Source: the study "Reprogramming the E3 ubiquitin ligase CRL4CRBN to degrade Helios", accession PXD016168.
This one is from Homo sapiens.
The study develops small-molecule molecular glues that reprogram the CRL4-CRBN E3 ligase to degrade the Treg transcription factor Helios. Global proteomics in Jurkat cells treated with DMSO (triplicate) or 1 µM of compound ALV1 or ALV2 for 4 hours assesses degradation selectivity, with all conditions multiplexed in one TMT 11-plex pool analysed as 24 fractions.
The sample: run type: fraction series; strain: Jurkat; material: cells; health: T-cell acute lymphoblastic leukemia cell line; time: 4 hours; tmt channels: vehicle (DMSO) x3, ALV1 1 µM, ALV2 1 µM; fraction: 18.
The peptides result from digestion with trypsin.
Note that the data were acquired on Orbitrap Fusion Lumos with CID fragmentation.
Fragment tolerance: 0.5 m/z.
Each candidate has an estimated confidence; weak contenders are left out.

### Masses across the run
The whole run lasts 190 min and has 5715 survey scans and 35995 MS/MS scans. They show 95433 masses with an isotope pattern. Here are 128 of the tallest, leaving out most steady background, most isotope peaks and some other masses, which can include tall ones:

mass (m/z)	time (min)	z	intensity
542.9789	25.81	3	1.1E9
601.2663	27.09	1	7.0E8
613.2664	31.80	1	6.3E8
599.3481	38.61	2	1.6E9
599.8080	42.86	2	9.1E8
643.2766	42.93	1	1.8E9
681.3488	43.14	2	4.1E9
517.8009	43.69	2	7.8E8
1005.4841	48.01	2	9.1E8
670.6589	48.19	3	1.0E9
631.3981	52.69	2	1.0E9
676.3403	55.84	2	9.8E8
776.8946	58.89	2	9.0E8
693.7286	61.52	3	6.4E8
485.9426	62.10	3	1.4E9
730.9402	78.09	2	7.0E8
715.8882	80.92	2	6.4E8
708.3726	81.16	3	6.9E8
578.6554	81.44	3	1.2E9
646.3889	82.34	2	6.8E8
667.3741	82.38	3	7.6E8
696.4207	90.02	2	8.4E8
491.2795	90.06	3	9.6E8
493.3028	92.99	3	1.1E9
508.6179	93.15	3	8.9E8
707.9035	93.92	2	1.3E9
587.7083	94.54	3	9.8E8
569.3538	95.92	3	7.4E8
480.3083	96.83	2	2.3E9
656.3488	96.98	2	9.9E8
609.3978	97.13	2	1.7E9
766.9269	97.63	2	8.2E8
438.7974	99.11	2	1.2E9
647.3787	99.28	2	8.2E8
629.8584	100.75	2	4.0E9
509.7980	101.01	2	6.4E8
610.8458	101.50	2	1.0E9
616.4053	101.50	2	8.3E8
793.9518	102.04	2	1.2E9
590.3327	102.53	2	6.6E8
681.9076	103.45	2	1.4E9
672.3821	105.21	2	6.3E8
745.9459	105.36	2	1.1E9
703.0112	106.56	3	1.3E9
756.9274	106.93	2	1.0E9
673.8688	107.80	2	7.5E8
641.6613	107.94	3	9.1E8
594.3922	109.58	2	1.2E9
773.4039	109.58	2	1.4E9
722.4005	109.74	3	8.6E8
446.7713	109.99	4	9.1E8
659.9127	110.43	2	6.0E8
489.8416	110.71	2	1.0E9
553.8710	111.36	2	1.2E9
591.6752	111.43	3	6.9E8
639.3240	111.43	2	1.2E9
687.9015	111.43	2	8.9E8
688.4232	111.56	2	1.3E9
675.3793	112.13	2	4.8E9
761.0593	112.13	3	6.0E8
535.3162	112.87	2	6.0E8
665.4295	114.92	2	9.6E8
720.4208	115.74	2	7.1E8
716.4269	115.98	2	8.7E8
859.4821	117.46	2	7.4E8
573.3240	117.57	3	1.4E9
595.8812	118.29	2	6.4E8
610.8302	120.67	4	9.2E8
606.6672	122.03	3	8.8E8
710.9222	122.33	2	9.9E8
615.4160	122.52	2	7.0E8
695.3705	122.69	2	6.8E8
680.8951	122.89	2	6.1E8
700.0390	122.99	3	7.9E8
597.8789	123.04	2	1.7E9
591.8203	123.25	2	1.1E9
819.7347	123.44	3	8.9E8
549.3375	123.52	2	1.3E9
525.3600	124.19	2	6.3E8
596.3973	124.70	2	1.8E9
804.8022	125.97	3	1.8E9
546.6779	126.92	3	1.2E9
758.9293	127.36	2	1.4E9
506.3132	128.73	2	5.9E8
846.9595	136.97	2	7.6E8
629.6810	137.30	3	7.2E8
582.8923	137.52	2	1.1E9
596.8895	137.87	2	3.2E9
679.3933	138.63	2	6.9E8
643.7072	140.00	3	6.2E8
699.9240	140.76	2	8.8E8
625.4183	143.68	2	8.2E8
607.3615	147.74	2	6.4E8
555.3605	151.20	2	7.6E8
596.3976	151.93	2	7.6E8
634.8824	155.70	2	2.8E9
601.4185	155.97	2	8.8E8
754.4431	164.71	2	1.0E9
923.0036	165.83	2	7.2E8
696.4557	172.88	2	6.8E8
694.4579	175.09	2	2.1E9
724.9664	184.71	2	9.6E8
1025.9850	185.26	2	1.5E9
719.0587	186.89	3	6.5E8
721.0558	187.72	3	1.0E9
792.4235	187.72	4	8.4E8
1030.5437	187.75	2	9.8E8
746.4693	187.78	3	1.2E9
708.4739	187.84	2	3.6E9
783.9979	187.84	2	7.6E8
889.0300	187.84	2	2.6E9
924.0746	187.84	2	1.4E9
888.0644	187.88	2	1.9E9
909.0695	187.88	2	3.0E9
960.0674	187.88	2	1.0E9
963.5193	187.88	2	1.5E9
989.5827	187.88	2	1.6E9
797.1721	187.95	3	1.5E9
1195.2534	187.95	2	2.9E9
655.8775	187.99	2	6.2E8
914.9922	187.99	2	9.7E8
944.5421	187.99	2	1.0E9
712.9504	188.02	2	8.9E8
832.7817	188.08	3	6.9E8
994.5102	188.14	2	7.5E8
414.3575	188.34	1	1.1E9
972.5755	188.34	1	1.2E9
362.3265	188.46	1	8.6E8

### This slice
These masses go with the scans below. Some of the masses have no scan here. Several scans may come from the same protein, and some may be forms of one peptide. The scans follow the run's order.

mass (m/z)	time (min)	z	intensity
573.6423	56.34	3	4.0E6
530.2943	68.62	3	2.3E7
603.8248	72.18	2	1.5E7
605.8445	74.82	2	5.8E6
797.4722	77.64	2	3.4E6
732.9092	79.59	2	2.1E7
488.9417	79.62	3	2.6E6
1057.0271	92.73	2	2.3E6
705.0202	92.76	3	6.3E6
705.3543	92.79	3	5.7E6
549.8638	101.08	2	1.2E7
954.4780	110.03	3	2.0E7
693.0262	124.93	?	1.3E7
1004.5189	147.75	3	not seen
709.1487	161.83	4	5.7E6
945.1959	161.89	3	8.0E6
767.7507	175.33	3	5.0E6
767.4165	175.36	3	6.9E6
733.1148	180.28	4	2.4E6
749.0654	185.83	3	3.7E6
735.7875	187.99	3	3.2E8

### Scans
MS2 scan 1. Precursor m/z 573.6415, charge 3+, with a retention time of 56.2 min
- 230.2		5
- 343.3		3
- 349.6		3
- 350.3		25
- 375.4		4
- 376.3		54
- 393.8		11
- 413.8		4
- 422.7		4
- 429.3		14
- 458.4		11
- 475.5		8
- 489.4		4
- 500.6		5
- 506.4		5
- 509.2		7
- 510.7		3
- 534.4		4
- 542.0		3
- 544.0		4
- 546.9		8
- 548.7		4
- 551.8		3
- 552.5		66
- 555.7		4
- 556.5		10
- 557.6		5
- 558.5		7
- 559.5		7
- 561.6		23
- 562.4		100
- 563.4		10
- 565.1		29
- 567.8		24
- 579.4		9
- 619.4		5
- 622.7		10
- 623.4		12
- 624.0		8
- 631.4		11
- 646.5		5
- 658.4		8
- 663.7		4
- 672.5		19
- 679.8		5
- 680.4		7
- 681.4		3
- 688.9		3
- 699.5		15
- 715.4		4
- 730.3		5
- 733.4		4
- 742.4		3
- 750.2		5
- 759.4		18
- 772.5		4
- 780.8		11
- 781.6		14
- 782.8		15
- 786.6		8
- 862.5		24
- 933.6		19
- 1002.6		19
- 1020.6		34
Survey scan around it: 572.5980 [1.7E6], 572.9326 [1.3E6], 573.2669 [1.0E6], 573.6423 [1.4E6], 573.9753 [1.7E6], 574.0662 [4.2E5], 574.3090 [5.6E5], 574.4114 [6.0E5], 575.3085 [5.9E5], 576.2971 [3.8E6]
Annotated peaks: 562.4 -> y2, 376.3 -> y1, 1020.6 -> b8, 350.3 -> y3 2+, 567.8 -> precursor-H2O 3+, 862.5 -> b6, 672.5 -> b10 2+, 933.6 -> b7, 699.5 -> y3, 429.3 -> y5 2+, 393.8 -> y4 2+, 458.4 -> b2, 631.4 -> y9 2+, 563.4 -> y2 isotope, 579.4 -> b9 2+, 786.6 -> y4, 559.5 -> b3, 646.5 -> b4, 733.4 -> b5, 688.9 -> y10 2+, 343.3 -> b1
Shortlist:
#1 [TMT6plex]-LDTSSEASHWK[TMT6plex]	secure

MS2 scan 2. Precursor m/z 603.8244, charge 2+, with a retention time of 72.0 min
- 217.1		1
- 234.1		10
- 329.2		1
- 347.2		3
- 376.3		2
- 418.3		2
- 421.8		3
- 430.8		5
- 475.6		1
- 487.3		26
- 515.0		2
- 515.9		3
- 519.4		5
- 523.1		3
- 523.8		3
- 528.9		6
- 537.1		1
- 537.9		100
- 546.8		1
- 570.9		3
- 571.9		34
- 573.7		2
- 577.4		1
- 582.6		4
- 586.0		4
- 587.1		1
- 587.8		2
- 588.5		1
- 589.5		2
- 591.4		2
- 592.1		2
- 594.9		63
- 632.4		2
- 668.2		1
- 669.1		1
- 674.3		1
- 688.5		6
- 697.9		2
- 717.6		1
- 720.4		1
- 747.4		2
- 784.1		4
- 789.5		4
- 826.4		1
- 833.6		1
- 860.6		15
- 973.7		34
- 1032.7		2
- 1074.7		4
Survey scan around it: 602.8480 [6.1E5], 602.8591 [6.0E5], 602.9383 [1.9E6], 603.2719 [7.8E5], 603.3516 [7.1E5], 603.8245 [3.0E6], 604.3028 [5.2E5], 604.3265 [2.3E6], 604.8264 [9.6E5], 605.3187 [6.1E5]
Annotated peaks: 594.9 -> precursor-H2O 2+, 973.7 -> b7, 860.6 -> b6, 234.1 -> y2, 688.5 -> b4, 519.4 -> y5, 789.5 -> b5, 1074.7 -> b8, 347.2 -> y3
Shortlist:
#1 [TMT6plex]-SEEITALTN	secure

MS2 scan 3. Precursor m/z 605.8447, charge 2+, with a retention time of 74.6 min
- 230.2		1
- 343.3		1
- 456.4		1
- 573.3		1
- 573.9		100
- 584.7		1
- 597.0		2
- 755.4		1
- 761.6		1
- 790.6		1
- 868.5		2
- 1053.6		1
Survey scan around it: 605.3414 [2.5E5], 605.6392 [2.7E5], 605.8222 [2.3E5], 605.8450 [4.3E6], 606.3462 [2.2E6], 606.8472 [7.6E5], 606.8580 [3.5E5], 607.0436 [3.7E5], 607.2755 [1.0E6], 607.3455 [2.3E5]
Annotated peaks: 597.0 -> precursor-H2O 2+, 343.3 -> b1, 456.4 -> b2, 761.6 -> b5
Shortlist:
#1 [TMT6plex]-LITGM[Oxidation]FQR	probable

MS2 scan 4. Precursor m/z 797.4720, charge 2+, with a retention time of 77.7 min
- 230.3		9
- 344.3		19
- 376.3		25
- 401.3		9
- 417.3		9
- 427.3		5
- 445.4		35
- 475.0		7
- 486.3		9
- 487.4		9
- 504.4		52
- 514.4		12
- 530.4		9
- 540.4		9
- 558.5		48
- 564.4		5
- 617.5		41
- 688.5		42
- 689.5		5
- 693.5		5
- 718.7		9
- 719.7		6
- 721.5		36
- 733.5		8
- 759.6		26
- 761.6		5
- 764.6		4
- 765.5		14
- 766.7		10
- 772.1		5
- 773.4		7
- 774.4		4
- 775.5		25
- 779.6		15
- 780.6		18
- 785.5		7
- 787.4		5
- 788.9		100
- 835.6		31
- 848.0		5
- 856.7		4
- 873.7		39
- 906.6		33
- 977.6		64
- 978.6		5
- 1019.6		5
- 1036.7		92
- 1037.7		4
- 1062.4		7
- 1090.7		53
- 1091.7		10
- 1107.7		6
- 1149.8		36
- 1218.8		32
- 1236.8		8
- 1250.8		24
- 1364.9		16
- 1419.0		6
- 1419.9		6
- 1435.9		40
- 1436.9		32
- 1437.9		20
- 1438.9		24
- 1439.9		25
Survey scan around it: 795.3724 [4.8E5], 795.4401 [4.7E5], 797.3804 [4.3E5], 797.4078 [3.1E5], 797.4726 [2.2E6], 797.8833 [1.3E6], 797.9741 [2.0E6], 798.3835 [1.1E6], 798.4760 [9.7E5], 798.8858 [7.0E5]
Annotated peaks: 788.9 -> precursor-H2O 2+, 1036.7 -> y7, 977.6 -> b7, 1090.7 -> b8, 504.4 -> y2, 558.5 -> b3, 688.5 -> y4, 617.5 -> y3, 873.7 -> y6, 721.5 -> b4, 1149.8 -> y8, 445.4 -> b2, 906.6 -> b6, 1218.8 -> b9, 835.6 -> b5, 759.6 -> y5, 376.3 -> y1, 1250.8 -> y9, 344.3 -> b1, 1091.7 -> b8 isotope, 487.4 -> y2-NH3, 417.3 -> a2, 540.4 -> b3-H2O, 486.3 -> y2-H2O, 530.4 -> a3, 689.5 -> y4 isotope, 693.5 -> a4, 978.6 -> b7 isotope, 427.3 -> b2-H2O, 1019.6 -> y7-NH3, 856.7 -> y6-NH3, 1037.7 -> y7 isotope
Shortlist:
#1 [TMT6plex]-NTIYNAAIQK[TMT6plex]	secure

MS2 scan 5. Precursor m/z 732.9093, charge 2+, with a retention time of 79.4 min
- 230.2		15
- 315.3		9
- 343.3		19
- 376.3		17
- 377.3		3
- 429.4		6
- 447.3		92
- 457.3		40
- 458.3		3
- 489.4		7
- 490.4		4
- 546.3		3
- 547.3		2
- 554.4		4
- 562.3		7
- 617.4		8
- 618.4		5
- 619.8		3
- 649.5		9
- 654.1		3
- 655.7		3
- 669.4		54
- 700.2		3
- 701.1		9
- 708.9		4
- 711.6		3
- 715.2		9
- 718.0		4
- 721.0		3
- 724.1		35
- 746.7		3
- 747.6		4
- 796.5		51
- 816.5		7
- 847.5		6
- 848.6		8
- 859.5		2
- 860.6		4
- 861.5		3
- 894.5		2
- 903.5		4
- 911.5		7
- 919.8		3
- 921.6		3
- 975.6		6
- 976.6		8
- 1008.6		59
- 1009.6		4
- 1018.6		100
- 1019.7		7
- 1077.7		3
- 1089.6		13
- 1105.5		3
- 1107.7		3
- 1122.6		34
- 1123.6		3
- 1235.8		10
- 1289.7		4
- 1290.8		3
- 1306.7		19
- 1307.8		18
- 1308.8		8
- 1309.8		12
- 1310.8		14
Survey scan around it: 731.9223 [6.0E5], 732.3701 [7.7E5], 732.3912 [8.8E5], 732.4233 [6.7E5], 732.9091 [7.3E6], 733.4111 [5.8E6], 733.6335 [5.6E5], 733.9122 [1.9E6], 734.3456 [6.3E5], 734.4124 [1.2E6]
Annotated peaks: 1018.6 -> b7, 447.3 -> y2, 1008.6 -> y7, 669.4 -> b4, 796.5 -> y5, 457.3 -> b2, 724.1 -> precursor-H2O 2+, 1122.6 -> y8, 343.3 -> b1, 376.3 -> y1, 1089.6 -> b8, 649.5 -> y4, 315.3 -> a1, 816.5 -> b5, 911.5 -> y6, 1019.7 -> b7 isotope, 903.5 -> b6, 554.4 -> b3, 1009.6 -> y7 isotope, 1123.6 -> y8 isotope, 377.3 -> y1 isotope, 458.3 -> b2 isotope, 894.5 -> y6-NH3
Shortlist:
#1 [TMT6plex]-LNPDFSDAK[TMT6plex]	secure

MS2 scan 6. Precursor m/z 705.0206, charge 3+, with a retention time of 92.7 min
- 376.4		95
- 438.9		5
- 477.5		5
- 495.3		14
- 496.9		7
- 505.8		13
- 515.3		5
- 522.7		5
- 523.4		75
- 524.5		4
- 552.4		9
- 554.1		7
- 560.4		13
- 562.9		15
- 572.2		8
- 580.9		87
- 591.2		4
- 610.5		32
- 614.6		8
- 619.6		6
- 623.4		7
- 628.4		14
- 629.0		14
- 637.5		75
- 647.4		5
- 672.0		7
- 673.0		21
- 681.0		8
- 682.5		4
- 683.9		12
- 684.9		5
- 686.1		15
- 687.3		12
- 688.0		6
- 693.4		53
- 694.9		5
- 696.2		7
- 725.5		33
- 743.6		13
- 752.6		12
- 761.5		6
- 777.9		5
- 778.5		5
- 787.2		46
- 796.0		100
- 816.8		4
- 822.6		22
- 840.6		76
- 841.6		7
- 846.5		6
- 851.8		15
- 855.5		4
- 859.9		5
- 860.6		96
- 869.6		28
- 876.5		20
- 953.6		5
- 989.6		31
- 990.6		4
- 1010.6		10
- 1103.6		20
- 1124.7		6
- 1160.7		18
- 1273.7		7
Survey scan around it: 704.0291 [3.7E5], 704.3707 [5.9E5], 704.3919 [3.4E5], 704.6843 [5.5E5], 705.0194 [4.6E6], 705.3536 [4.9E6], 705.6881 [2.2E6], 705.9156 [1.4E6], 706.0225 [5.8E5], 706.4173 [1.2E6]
Annotated peaks: 796.0 -> b13 2+, 860.6 -> b14-H2O 2+, 376.4 -> y1, 580.9 -> b9 2+, 840.6 -> y5, 523.4 -> y2, 637.5 -> b10 2+, 787.2 -> b13-H2O 2+, 725.5 -> y4, 610.5 -> y3, 989.6 -> b7, 869.6 -> b14 2+, 822.6 -> y5-H2O, 1103.6 -> b8, 876.5 -> b6, 1160.7 -> b9, 686.1 -> b11-H2O 2+, 562.9 -> y8 2+, 628.4 -> b10-H2O 2+, 495.3 -> b7 2+, 560.4 -> b3, 743.6 -> b12-H2O 2+ or b5-H2O, 505.8 -> y7 2+, 752.6 -> b12 2+, 1010.6 -> y7, 552.4 -> b8 2+, 572.2 -> b9-H2O 2+, 496.9 -> y7-H2O 2+, 841.6 -> y5 isotope, 1273.7 -> b10, 761.5 -> b5, 619.6 -> y9 2+, 1124.7 -> y8, 647.4 -> b4, 477.5 -> y6 2+, 694.9 -> b11 2+, 953.6 -> y6, 990.6 -> b7 isotope, 524.5 -> y2 isotope
Shortlist:
#1 [TMT6plex]-NSESNDLNGLDDSFK[TMT6plex]	secure

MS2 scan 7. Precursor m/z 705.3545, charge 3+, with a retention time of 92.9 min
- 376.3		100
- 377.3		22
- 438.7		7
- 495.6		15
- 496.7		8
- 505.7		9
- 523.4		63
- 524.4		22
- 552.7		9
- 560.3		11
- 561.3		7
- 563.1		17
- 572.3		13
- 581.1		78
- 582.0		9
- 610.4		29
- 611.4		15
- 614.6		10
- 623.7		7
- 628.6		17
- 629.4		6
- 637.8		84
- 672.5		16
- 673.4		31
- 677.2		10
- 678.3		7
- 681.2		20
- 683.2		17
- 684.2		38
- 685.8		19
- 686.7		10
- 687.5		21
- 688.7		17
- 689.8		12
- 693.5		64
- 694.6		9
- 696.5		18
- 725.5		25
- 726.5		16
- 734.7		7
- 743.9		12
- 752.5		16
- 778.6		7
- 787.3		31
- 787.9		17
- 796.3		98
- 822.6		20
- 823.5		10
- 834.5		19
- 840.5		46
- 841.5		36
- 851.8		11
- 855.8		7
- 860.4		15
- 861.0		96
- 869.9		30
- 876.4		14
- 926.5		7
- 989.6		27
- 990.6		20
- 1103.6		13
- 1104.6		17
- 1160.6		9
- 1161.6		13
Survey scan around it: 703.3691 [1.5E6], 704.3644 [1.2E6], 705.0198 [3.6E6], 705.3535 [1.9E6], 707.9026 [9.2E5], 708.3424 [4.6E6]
Annotated peaks: 376.3 -> y1, 796.3 -> b13 2+, 637.8 -> b10 2+, 581.1 -> b9 2+, 523.4 -> y2, 840.5 -> y5, 869.9 -> b14 2+, 610.4 -> y3, 989.6 -> b7, 725.5 -> y4, 377.3 -> y1 isotope, 524.4 -> y2 isotope, 990.6 -> b7 isotope, 563.1 -> y8 2+, 628.6 -> b10-H2O 2+, 752.5 -> b12 2+, 860.4 -> b14-H2O 2+, 495.6 -> b7 2+, 611.4 -> y3 isotope, 876.4 -> b6, 1103.6 -> b8, 560.3 -> b3, 677.2 -> y10 2+, 1160.6 -> b9, 438.7 -> b6 2+
Shortlist:
#1 [TMT6plex]-NSESNDLNGLDDSFK[TMT6plex] isolated at M+1	favoured
#2 [TMT6plex]-NSESNDLN[Deamidated]GLDDSFK[TMT6plex]	outside chance
The extra dalton could be deamidation or an isotope peak.

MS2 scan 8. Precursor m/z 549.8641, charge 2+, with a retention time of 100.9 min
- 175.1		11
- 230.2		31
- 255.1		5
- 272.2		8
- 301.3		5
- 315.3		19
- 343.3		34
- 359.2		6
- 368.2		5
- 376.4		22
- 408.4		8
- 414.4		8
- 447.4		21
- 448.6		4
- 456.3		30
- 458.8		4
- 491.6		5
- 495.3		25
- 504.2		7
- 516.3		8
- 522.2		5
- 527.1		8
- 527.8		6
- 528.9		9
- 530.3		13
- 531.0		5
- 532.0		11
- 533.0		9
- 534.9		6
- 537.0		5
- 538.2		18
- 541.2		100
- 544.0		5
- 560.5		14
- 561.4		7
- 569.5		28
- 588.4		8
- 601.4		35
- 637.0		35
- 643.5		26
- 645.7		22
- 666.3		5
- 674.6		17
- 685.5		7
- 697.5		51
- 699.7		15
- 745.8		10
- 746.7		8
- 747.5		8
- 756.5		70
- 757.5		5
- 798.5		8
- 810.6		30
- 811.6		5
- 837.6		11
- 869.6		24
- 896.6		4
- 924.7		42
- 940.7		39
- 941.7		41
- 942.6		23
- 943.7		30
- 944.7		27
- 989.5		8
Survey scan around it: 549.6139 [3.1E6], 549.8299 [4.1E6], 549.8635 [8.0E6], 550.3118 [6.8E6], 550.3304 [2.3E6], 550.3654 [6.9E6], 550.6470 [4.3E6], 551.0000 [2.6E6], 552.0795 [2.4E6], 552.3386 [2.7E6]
Annotated peaks: 541.2 -> precursor-H2O 2+, 756.5 -> y6, 697.5 -> b4, 924.7 -> b6, 343.3 -> b1, 456.3 -> b2, 810.6 -> b5, 569.5 -> b3, 643.5 -> y5, 315.3 -> a1, 530.3 -> y4, 175.1 -> y1, 272.2 -> y2-NH3, 757.5 -> y6 isotope, 811.6 -> b5 isotope, 896.6 -> a6
Shortlist:
#1 [TMT6plex]-IILQLNR	secure

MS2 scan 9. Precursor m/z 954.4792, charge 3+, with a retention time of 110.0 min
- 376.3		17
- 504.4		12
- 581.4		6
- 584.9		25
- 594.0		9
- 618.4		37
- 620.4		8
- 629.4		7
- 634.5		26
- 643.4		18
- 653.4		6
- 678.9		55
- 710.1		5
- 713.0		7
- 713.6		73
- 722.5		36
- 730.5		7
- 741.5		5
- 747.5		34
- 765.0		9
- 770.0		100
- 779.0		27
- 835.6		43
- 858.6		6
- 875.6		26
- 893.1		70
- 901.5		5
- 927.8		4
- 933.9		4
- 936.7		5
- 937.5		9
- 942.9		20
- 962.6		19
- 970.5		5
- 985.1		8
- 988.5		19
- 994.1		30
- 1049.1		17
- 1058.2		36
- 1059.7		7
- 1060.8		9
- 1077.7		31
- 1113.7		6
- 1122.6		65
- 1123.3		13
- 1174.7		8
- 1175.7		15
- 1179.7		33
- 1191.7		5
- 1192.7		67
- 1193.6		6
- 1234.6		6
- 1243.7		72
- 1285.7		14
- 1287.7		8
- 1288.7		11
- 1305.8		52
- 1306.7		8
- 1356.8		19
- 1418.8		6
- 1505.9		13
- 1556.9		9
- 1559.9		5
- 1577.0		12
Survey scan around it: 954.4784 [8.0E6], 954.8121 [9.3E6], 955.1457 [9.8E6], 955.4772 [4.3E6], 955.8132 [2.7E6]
Annotated peaks: 770.0 -> b12-H2O 2+, 1243.7 -> b20 2+, 893.1 -> b14 2+, 1192.7 -> y8, 1122.6 -> b18 2+, 678.9 -> b10 2+, 1305.8 -> y9, 835.6 -> b13 2+, 618.4 -> y3, 722.5 -> b11 2+, 1058.2 -> b17 2+, 747.5 -> y4, 1179.7 -> b19 2+, 1077.7 -> y7, 994.1 -> b16 2+, 779.0 -> b12 2+, 875.6 -> y5, 962.6 -> y6, 988.5 -> b6, 1356.8 -> b10, 643.4 -> b9 2+, 1049.1 -> b17-H2O 2+, 376.3 -> y1, 1175.7 -> y8-NH3, 1285.7 -> b9, 1505.9 -> y11, 504.4 -> y2, 1577.0 -> y12, 1288.7 -> y9-NH3, 1556.9 -> b12, 937.5 -> y15 2+, 594.0 -> b8 2+, 1306.7 -> y9 isotope, 1174.7 -> y8-H2O, 985.1 -> b16-H2O 2+, 1287.7 -> y9-H2O, 1059.7 -> y7-H2O, 730.5 -> y4-NH3, 858.6 -> y5-NH3, 1418.8 -> y10, 1234.6 -> b20-H2O 2+, 1113.7 -> b18-H2O 2+, 653.4 -> y9 2+, 1193.6 -> y8 isotope, 581.4 -> b3, 710.1 -> y10 2+, 901.5 -> b5, 970.5 -> b6-H2O, 741.5 -> b4, 1559.9 -> y12-NH3
Shortlist:
#1 [TMT6plex]-THLC[Carbamidomethyl]C[Carbamidomethyl]SPTVASLLDDSQENQK[TMT6plex]	secure

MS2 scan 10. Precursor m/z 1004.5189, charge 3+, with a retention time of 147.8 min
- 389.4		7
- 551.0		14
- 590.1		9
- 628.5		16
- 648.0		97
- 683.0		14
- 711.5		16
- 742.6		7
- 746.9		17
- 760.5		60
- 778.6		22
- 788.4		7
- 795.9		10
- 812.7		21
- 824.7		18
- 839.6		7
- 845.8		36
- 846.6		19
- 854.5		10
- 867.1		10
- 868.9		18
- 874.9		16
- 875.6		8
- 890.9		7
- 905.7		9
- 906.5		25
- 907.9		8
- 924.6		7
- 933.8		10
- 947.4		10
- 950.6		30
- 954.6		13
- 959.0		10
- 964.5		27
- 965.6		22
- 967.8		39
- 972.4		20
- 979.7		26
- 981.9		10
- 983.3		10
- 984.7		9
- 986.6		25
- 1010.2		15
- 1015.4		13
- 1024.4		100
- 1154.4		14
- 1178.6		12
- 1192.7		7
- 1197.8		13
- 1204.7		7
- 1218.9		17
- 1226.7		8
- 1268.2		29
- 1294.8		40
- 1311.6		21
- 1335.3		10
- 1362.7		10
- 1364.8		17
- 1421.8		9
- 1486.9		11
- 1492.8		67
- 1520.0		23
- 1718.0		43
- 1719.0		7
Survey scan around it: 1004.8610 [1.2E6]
Annotated peaks: 1492.8 -> b12, 760.5 -> y8-H2O, 1718.0 -> b14, 1294.8 -> y13, 979.7 -> b7, 906.5 -> y9, 986.6 -> y10-NH3, 1520.0 -> y15, 778.6 -> y8, 1364.8 -> b10, 711.5 -> b11 2+, 683.0 -> b10 2+, 1197.8 -> y12, 1178.6 -> b9, 1335.3 -> b23 2+, 1421.8 -> b11, 590.1 -> b9 2+, 1719.0 -> b14 isotope
Shortlist:
#1 [TMT6plex]-YAGEESLQAWGAPQPPPPQPQPLPAGV	probable

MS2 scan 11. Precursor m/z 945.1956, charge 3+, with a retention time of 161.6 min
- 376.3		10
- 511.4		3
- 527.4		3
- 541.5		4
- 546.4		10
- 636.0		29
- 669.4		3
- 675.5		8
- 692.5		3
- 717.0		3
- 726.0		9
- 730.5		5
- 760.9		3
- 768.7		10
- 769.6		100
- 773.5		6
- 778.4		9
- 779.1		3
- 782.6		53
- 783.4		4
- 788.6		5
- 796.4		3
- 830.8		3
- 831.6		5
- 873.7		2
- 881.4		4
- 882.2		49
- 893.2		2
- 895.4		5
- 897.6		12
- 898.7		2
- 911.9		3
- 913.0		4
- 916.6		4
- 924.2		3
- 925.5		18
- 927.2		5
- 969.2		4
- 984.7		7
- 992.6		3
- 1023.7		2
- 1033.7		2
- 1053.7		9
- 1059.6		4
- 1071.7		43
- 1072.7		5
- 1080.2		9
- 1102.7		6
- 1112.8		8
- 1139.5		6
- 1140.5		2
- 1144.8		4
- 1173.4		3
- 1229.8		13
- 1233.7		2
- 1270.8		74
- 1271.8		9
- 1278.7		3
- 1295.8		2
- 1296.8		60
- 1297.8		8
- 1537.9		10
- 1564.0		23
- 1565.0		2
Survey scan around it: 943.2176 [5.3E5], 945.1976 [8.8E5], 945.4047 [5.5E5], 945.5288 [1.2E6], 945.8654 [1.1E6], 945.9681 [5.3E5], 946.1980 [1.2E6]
Annotated peaks: 769.6 -> y13 2+, 1270.8 -> y10, 1296.8 -> b10, 782.6 -> b13 2+, 882.2 -> y15 2+, 1071.7 -> b8, 636.0 -> y10 2+, 1564.0 -> b13, 925.5 -> y16 2+, 1229.8 -> b22 2+, 897.6 -> b6, 1537.9 -> y13, 768.7 -> b5, 546.4 -> y3, 376.3 -> y1, 1271.8 -> y10 isotope, 726.0 -> b12 2+, 1053.7 -> b8-H2O, 1080.2 -> b19 2+, 675.5 -> y4, 1297.8 -> b10 isotope, 984.7 -> b7, 1102.7 -> y8, 773.5 -> b13-H2O 2+, 788.6 -> y5, 1072.7 -> b8 isotope, 969.2 -> y17 2+, 541.5 -> b3, 1144.8 -> b20 2+, 916.6 -> y6, 669.4 -> b4, 1173.4 -> b21 2+, 717.0 -> b12-H2O 2+, 692.5 -> y11 2+, 1278.7 -> b10-H2O, 1023.7 -> b18 2+, 1565.0 -> b13 isotope, 1033.7 -> y18 2+
Shortlist:
#1 [TMT6plex]-TPIQVESSPQPGLPAGEQLEGLK[TMT6plex]	secure

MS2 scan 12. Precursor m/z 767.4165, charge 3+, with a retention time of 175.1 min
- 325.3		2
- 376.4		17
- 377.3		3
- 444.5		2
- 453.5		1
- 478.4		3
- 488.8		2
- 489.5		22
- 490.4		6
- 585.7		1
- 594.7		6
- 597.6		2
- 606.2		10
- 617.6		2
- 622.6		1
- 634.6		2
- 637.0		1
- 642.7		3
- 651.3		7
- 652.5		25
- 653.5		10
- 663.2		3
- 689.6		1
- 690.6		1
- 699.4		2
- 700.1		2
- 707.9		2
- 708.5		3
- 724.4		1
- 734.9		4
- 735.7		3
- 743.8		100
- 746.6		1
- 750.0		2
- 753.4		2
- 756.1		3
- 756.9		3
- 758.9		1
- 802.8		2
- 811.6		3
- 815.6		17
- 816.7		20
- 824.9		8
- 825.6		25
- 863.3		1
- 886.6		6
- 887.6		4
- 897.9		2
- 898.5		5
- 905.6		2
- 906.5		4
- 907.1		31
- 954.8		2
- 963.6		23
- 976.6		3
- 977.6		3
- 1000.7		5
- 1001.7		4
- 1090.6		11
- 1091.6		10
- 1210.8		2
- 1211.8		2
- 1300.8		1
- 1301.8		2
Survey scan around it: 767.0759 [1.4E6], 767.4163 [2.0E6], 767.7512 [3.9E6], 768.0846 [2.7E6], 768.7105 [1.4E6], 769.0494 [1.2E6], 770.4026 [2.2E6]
Annotated peaks: 743.8 -> b12 2+, 652.5 -> y3, 489.5 -> y2, 376.4 -> y1, 815.6 -> y4, 1090.6 -> b8, 606.2 -> y8 2+, 653.5 -> y3 isotope, 824.9 -> b13 2+, 886.6 -> y5, 490.4 -> y2 isotope, 1000.7 -> y6, 906.5 -> b14 2+, 377.3 -> y1 isotope, 976.6 -> b7, 478.4 -> b2, 663.2 -> y9 2+, 905.6 -> b6, 634.6 -> y3-H2O, 1210.8 -> y8, 1300.8 -> b10
Shortlist:
#1 [TMT6plex]-TFPNSEANPLNAYYLK[TMT6plex]	secure

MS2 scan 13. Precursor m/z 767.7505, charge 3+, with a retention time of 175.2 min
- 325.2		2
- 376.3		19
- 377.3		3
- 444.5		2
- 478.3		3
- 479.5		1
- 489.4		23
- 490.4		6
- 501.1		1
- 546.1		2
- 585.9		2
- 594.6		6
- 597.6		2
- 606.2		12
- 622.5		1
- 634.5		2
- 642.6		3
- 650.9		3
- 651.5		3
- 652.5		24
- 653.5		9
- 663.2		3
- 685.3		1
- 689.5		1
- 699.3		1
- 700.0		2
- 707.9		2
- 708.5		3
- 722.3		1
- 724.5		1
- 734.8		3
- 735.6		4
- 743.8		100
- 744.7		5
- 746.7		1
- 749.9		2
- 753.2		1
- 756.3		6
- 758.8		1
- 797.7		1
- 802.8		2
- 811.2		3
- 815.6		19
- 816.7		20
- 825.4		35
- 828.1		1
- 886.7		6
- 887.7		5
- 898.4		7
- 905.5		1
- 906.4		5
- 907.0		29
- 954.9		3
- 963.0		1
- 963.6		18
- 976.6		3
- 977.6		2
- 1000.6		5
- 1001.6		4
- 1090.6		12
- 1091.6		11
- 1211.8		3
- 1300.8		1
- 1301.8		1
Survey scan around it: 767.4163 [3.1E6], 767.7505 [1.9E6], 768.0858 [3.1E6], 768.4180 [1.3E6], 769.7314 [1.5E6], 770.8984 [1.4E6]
Annotated peaks: 743.8 -> b12 2+, 652.5 -> y3, 489.4 -> y2, 376.3 -> y1, 815.6 -> y4, 606.2 -> y8 2+, 1090.6 -> b8, 653.5 -> y3 isotope, 490.4 -> y2 isotope, 886.7 -> y5, 594.6 -> b9 2+, 906.4 -> b14 2+, 1000.6 -> y6, 663.2 -> y9 2+, 976.6 -> b7, 377.3 -> y1 isotope, 650.9 -> b10 2+, 478.3 -> b2, 977.6 -> b7 isotope, 1300.8 -> b10, 479.5 -> b2 isotope
Shortlist:
#1 [TMT6plex]-TFPNSEANPLNAYYLK[TMT6plex] isolated at M+1	favoured
#2 [TMT6plex]-TFPNSEANPLN[Deamidated]AYYLK[TMT6plex]	outside chance
The extra dalton could be deamidation or an isotope peak.

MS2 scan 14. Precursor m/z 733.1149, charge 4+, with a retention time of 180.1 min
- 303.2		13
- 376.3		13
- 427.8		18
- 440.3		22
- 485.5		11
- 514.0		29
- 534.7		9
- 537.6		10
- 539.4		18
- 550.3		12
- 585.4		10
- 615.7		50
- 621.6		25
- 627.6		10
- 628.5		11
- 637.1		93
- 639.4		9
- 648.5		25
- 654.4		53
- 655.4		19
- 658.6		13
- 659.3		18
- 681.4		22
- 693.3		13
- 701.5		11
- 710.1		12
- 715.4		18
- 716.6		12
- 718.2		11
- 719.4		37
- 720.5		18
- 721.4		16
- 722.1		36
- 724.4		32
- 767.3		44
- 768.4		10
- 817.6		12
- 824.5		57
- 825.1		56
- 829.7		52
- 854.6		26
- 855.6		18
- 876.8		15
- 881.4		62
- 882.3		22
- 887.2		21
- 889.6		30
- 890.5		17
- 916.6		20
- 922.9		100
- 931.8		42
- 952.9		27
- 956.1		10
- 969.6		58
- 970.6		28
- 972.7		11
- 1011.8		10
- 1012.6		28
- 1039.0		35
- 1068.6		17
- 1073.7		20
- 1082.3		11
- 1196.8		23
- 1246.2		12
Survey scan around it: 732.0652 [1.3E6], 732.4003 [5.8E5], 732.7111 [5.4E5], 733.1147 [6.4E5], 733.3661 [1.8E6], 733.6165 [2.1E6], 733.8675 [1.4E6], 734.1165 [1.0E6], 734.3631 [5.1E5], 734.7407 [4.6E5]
Annotated peaks: 637.1 -> b9 2+, 881.4 -> b13 2+, 969.6 -> y9, 824.5 -> b12 2+, 654.4 -> y6, 829.7 -> y15 2+, 767.3 -> y7 or b11 2+, 931.8 -> b14 2+, 719.4 -> b4, 1039.0 -> b16 2+, 889.6 -> b6, 514.0 -> b7 2+, 970.6 -> y9 isotope, 854.6 -> y8, 440.3 -> y4, 681.4 -> y18 3+, 887.2 -> y16 2+, 655.4 -> y6 isotope, 539.4 -> y5, 427.8 -> y8 2+, 855.6 -> y8 isotope, 720.5 -> b4 isotope, 1068.6 -> y10, 890.5 -> b6 isotope, 876.8 -> b21 3+, 303.2 -> y3, 485.5 -> y9 2+, 701.5 -> b4-H2O, 1082.3 -> b17 2+, 585.4 -> y11 2+
Shortlist:
#1 [TMT6plex]-QVFDGLHMDPYDLTVDSLDVHAGR	secure

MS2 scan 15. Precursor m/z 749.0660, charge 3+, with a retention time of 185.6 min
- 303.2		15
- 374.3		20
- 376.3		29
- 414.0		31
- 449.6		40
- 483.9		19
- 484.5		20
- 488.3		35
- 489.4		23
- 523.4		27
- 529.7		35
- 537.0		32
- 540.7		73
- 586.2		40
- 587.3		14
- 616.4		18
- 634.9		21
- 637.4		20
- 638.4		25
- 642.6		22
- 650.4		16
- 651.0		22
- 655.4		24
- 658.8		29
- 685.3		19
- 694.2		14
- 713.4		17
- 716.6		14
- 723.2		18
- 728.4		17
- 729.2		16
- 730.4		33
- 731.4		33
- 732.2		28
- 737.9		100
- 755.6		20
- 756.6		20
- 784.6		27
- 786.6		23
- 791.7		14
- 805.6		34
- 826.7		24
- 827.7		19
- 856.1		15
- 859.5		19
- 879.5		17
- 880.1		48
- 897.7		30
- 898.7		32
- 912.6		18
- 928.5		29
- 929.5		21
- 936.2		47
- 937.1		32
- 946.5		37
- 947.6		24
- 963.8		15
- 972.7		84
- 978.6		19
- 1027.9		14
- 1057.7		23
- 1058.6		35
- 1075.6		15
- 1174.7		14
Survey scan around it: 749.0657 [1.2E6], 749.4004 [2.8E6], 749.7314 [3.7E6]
Annotated peaks: 586.2 -> b9 2+, 946.5 -> y8, 488.3 -> y4, 730.4 -> y6, 897.7 -> b7, 928.5 -> y8-H2O, 826.7 -> b6, 947.6 -> y8 isotope, 1057.7 -> b8, 642.6 -> b4, 929.5 -> y8-H2O isotope, 755.6 -> b5, 374.3 -> y3, 859.5 -> y7, 616.4 -> y5, 879.5 -> b14 2+ or b7-H2O, 713.4 -> y6-NH3, 650.4 -> b10 2+, 303.2 -> y2, 1075.6 -> y9, 694.2 -> b11 2+
Shortlist:
#1 [TMT6plex]-VITVLAAC[Carbamidomethyl]LESENQNAQR	secure

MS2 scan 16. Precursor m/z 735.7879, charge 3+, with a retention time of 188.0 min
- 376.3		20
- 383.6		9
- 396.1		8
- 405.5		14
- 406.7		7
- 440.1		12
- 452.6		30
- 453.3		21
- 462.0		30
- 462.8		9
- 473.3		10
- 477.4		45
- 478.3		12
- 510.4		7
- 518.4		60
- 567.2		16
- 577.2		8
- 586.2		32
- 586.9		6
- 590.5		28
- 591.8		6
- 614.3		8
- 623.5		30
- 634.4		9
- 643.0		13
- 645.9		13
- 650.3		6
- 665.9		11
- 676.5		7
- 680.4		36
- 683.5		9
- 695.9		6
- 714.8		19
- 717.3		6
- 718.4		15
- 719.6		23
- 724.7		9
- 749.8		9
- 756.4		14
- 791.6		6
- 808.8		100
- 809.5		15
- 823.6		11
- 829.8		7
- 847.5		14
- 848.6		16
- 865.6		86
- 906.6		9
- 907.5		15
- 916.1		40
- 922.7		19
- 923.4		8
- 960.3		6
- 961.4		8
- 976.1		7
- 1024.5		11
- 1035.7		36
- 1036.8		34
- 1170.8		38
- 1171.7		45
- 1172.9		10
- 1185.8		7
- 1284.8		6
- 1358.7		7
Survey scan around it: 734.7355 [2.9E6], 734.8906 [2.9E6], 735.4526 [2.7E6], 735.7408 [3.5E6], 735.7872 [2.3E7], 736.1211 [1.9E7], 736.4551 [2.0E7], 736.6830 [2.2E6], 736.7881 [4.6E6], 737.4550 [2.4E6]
Annotated peaks: 808.8 -> b12 2+, 518.4 -> b7 2+, 477.4 -> y2, 1170.8 -> y8, 1035.7 -> b7, 586.2 -> y8 2+, 623.5 -> b9 2+, 462.0 -> b6 2+, 590.5 -> y3, 719.6 -> y4, 376.3 -> y1, 922.7 -> b6, 567.2 -> b8 2+, 809.5 -> b5, 405.5 -> b5 2+, 847.5 -> y5, 478.3 -> y2 isotope, 906.6 -> b14-H2O 2+, 749.8 -> y11 2+, 923.4 -> y14 2+, 791.6 -> b5-H2O
Shortlist:
#1 [TMT6plex]-MPLHTIIPLLQELTK[TMT6plex]	secure

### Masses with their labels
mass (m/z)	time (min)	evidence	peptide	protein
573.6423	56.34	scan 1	[TMT6plex]-LDTSSEASHWK[TMT6plex]	PRMT9
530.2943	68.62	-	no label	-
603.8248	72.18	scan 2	[TMT6plex]-SEEITALTN	AMPD3
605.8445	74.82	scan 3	[TMT6plex]-LITGM[Oxidation]FQR	EEF1G
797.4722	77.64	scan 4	[TMT6plex]-NTIYNAAIQK[TMT6plex]	PRMT9
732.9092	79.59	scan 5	[TMT6plex]-LNPDFSDAK[TMT6plex]	PRMT9
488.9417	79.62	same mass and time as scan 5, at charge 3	[TMT6plex]-LNPDFSDAK[TMT6plex]	PRMT9
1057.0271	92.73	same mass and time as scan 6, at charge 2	[TMT6plex]-NSESNDLNGLDDSFK[TMT6plex]	RTTN
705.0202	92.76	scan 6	[TMT6plex]-NSESNDLNGLDDSFK[TMT6plex]	RTTN
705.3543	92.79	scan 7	[TMT6plex]-NSESNDLNGLDDSFK[TMT6plex] isolated at M+1 (uncertain)	RTTN
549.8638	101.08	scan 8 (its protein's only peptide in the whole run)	[TMT6plex]-IILQLNR	CARD19 (or a close relative) (rests on one peptide)
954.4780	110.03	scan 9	[TMT6plex]-THLC[Carbamidomethyl]C[Carbamidomethyl]SPTVASLLDDSQENQK[TMT6plex]	RTTN
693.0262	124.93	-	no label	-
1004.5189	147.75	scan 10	[TMT6plex]-YAGEESLQAWGAPQPPPPQPQPLPAGV	RAI1
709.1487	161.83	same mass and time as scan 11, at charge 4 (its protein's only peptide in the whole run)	[TMT6plex]-TPIQVESSPQPGLPAGEQLEGLK[TMT6plex]	CDCA3 (rests on one peptide)
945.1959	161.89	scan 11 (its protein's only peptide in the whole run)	[TMT6plex]-TPIQVESSPQPGLPAGEQLEGLK[TMT6plex]	CDCA3 (rests on one peptide)
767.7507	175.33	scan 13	[TMT6plex]-TFPNSEANPLNAYYLK[TMT6plex] isolated at M+1 (uncertain)	RTTN
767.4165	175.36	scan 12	[TMT6plex]-TFPNSEANPLNAYYLK[TMT6plex]	RTTN
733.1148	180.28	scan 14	[TMT6plex]-QVFDGLHMDPYDLTVDSLDVHAGR	AMPD3
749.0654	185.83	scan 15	[TMT6plex]-VITVLAAC[Carbamidomethyl]LESENQNAQR	RTTN
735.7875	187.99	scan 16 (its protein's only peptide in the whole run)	[TMT6plex]-MPLHTIIPLLQELTK[TMT6plex]	WDR43 (rests on one peptide)

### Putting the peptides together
- Scans 1, 4 and 5: 3 peptides of Protein arginine N-methyltransferase 9 (PRMT9, Q6P2P2). These scans cover residues 130-138, 163-172 and 800-810 of its 845 residues.
- Scans 2 and 14: 2 peptides of AMP deaminase 3 (AMPD3, Q01432). These scans cover residues 357-380 and 759-767 of its 767 residues.
- Scans 6, 7, 9, 12, 13 and 15: 4 peptides of Rotatin (RTTN, Q86VV8). These scans cover residues 1514-1528, 1816-1836, 2143-2160 and 2199-2214 of its 2226 residues.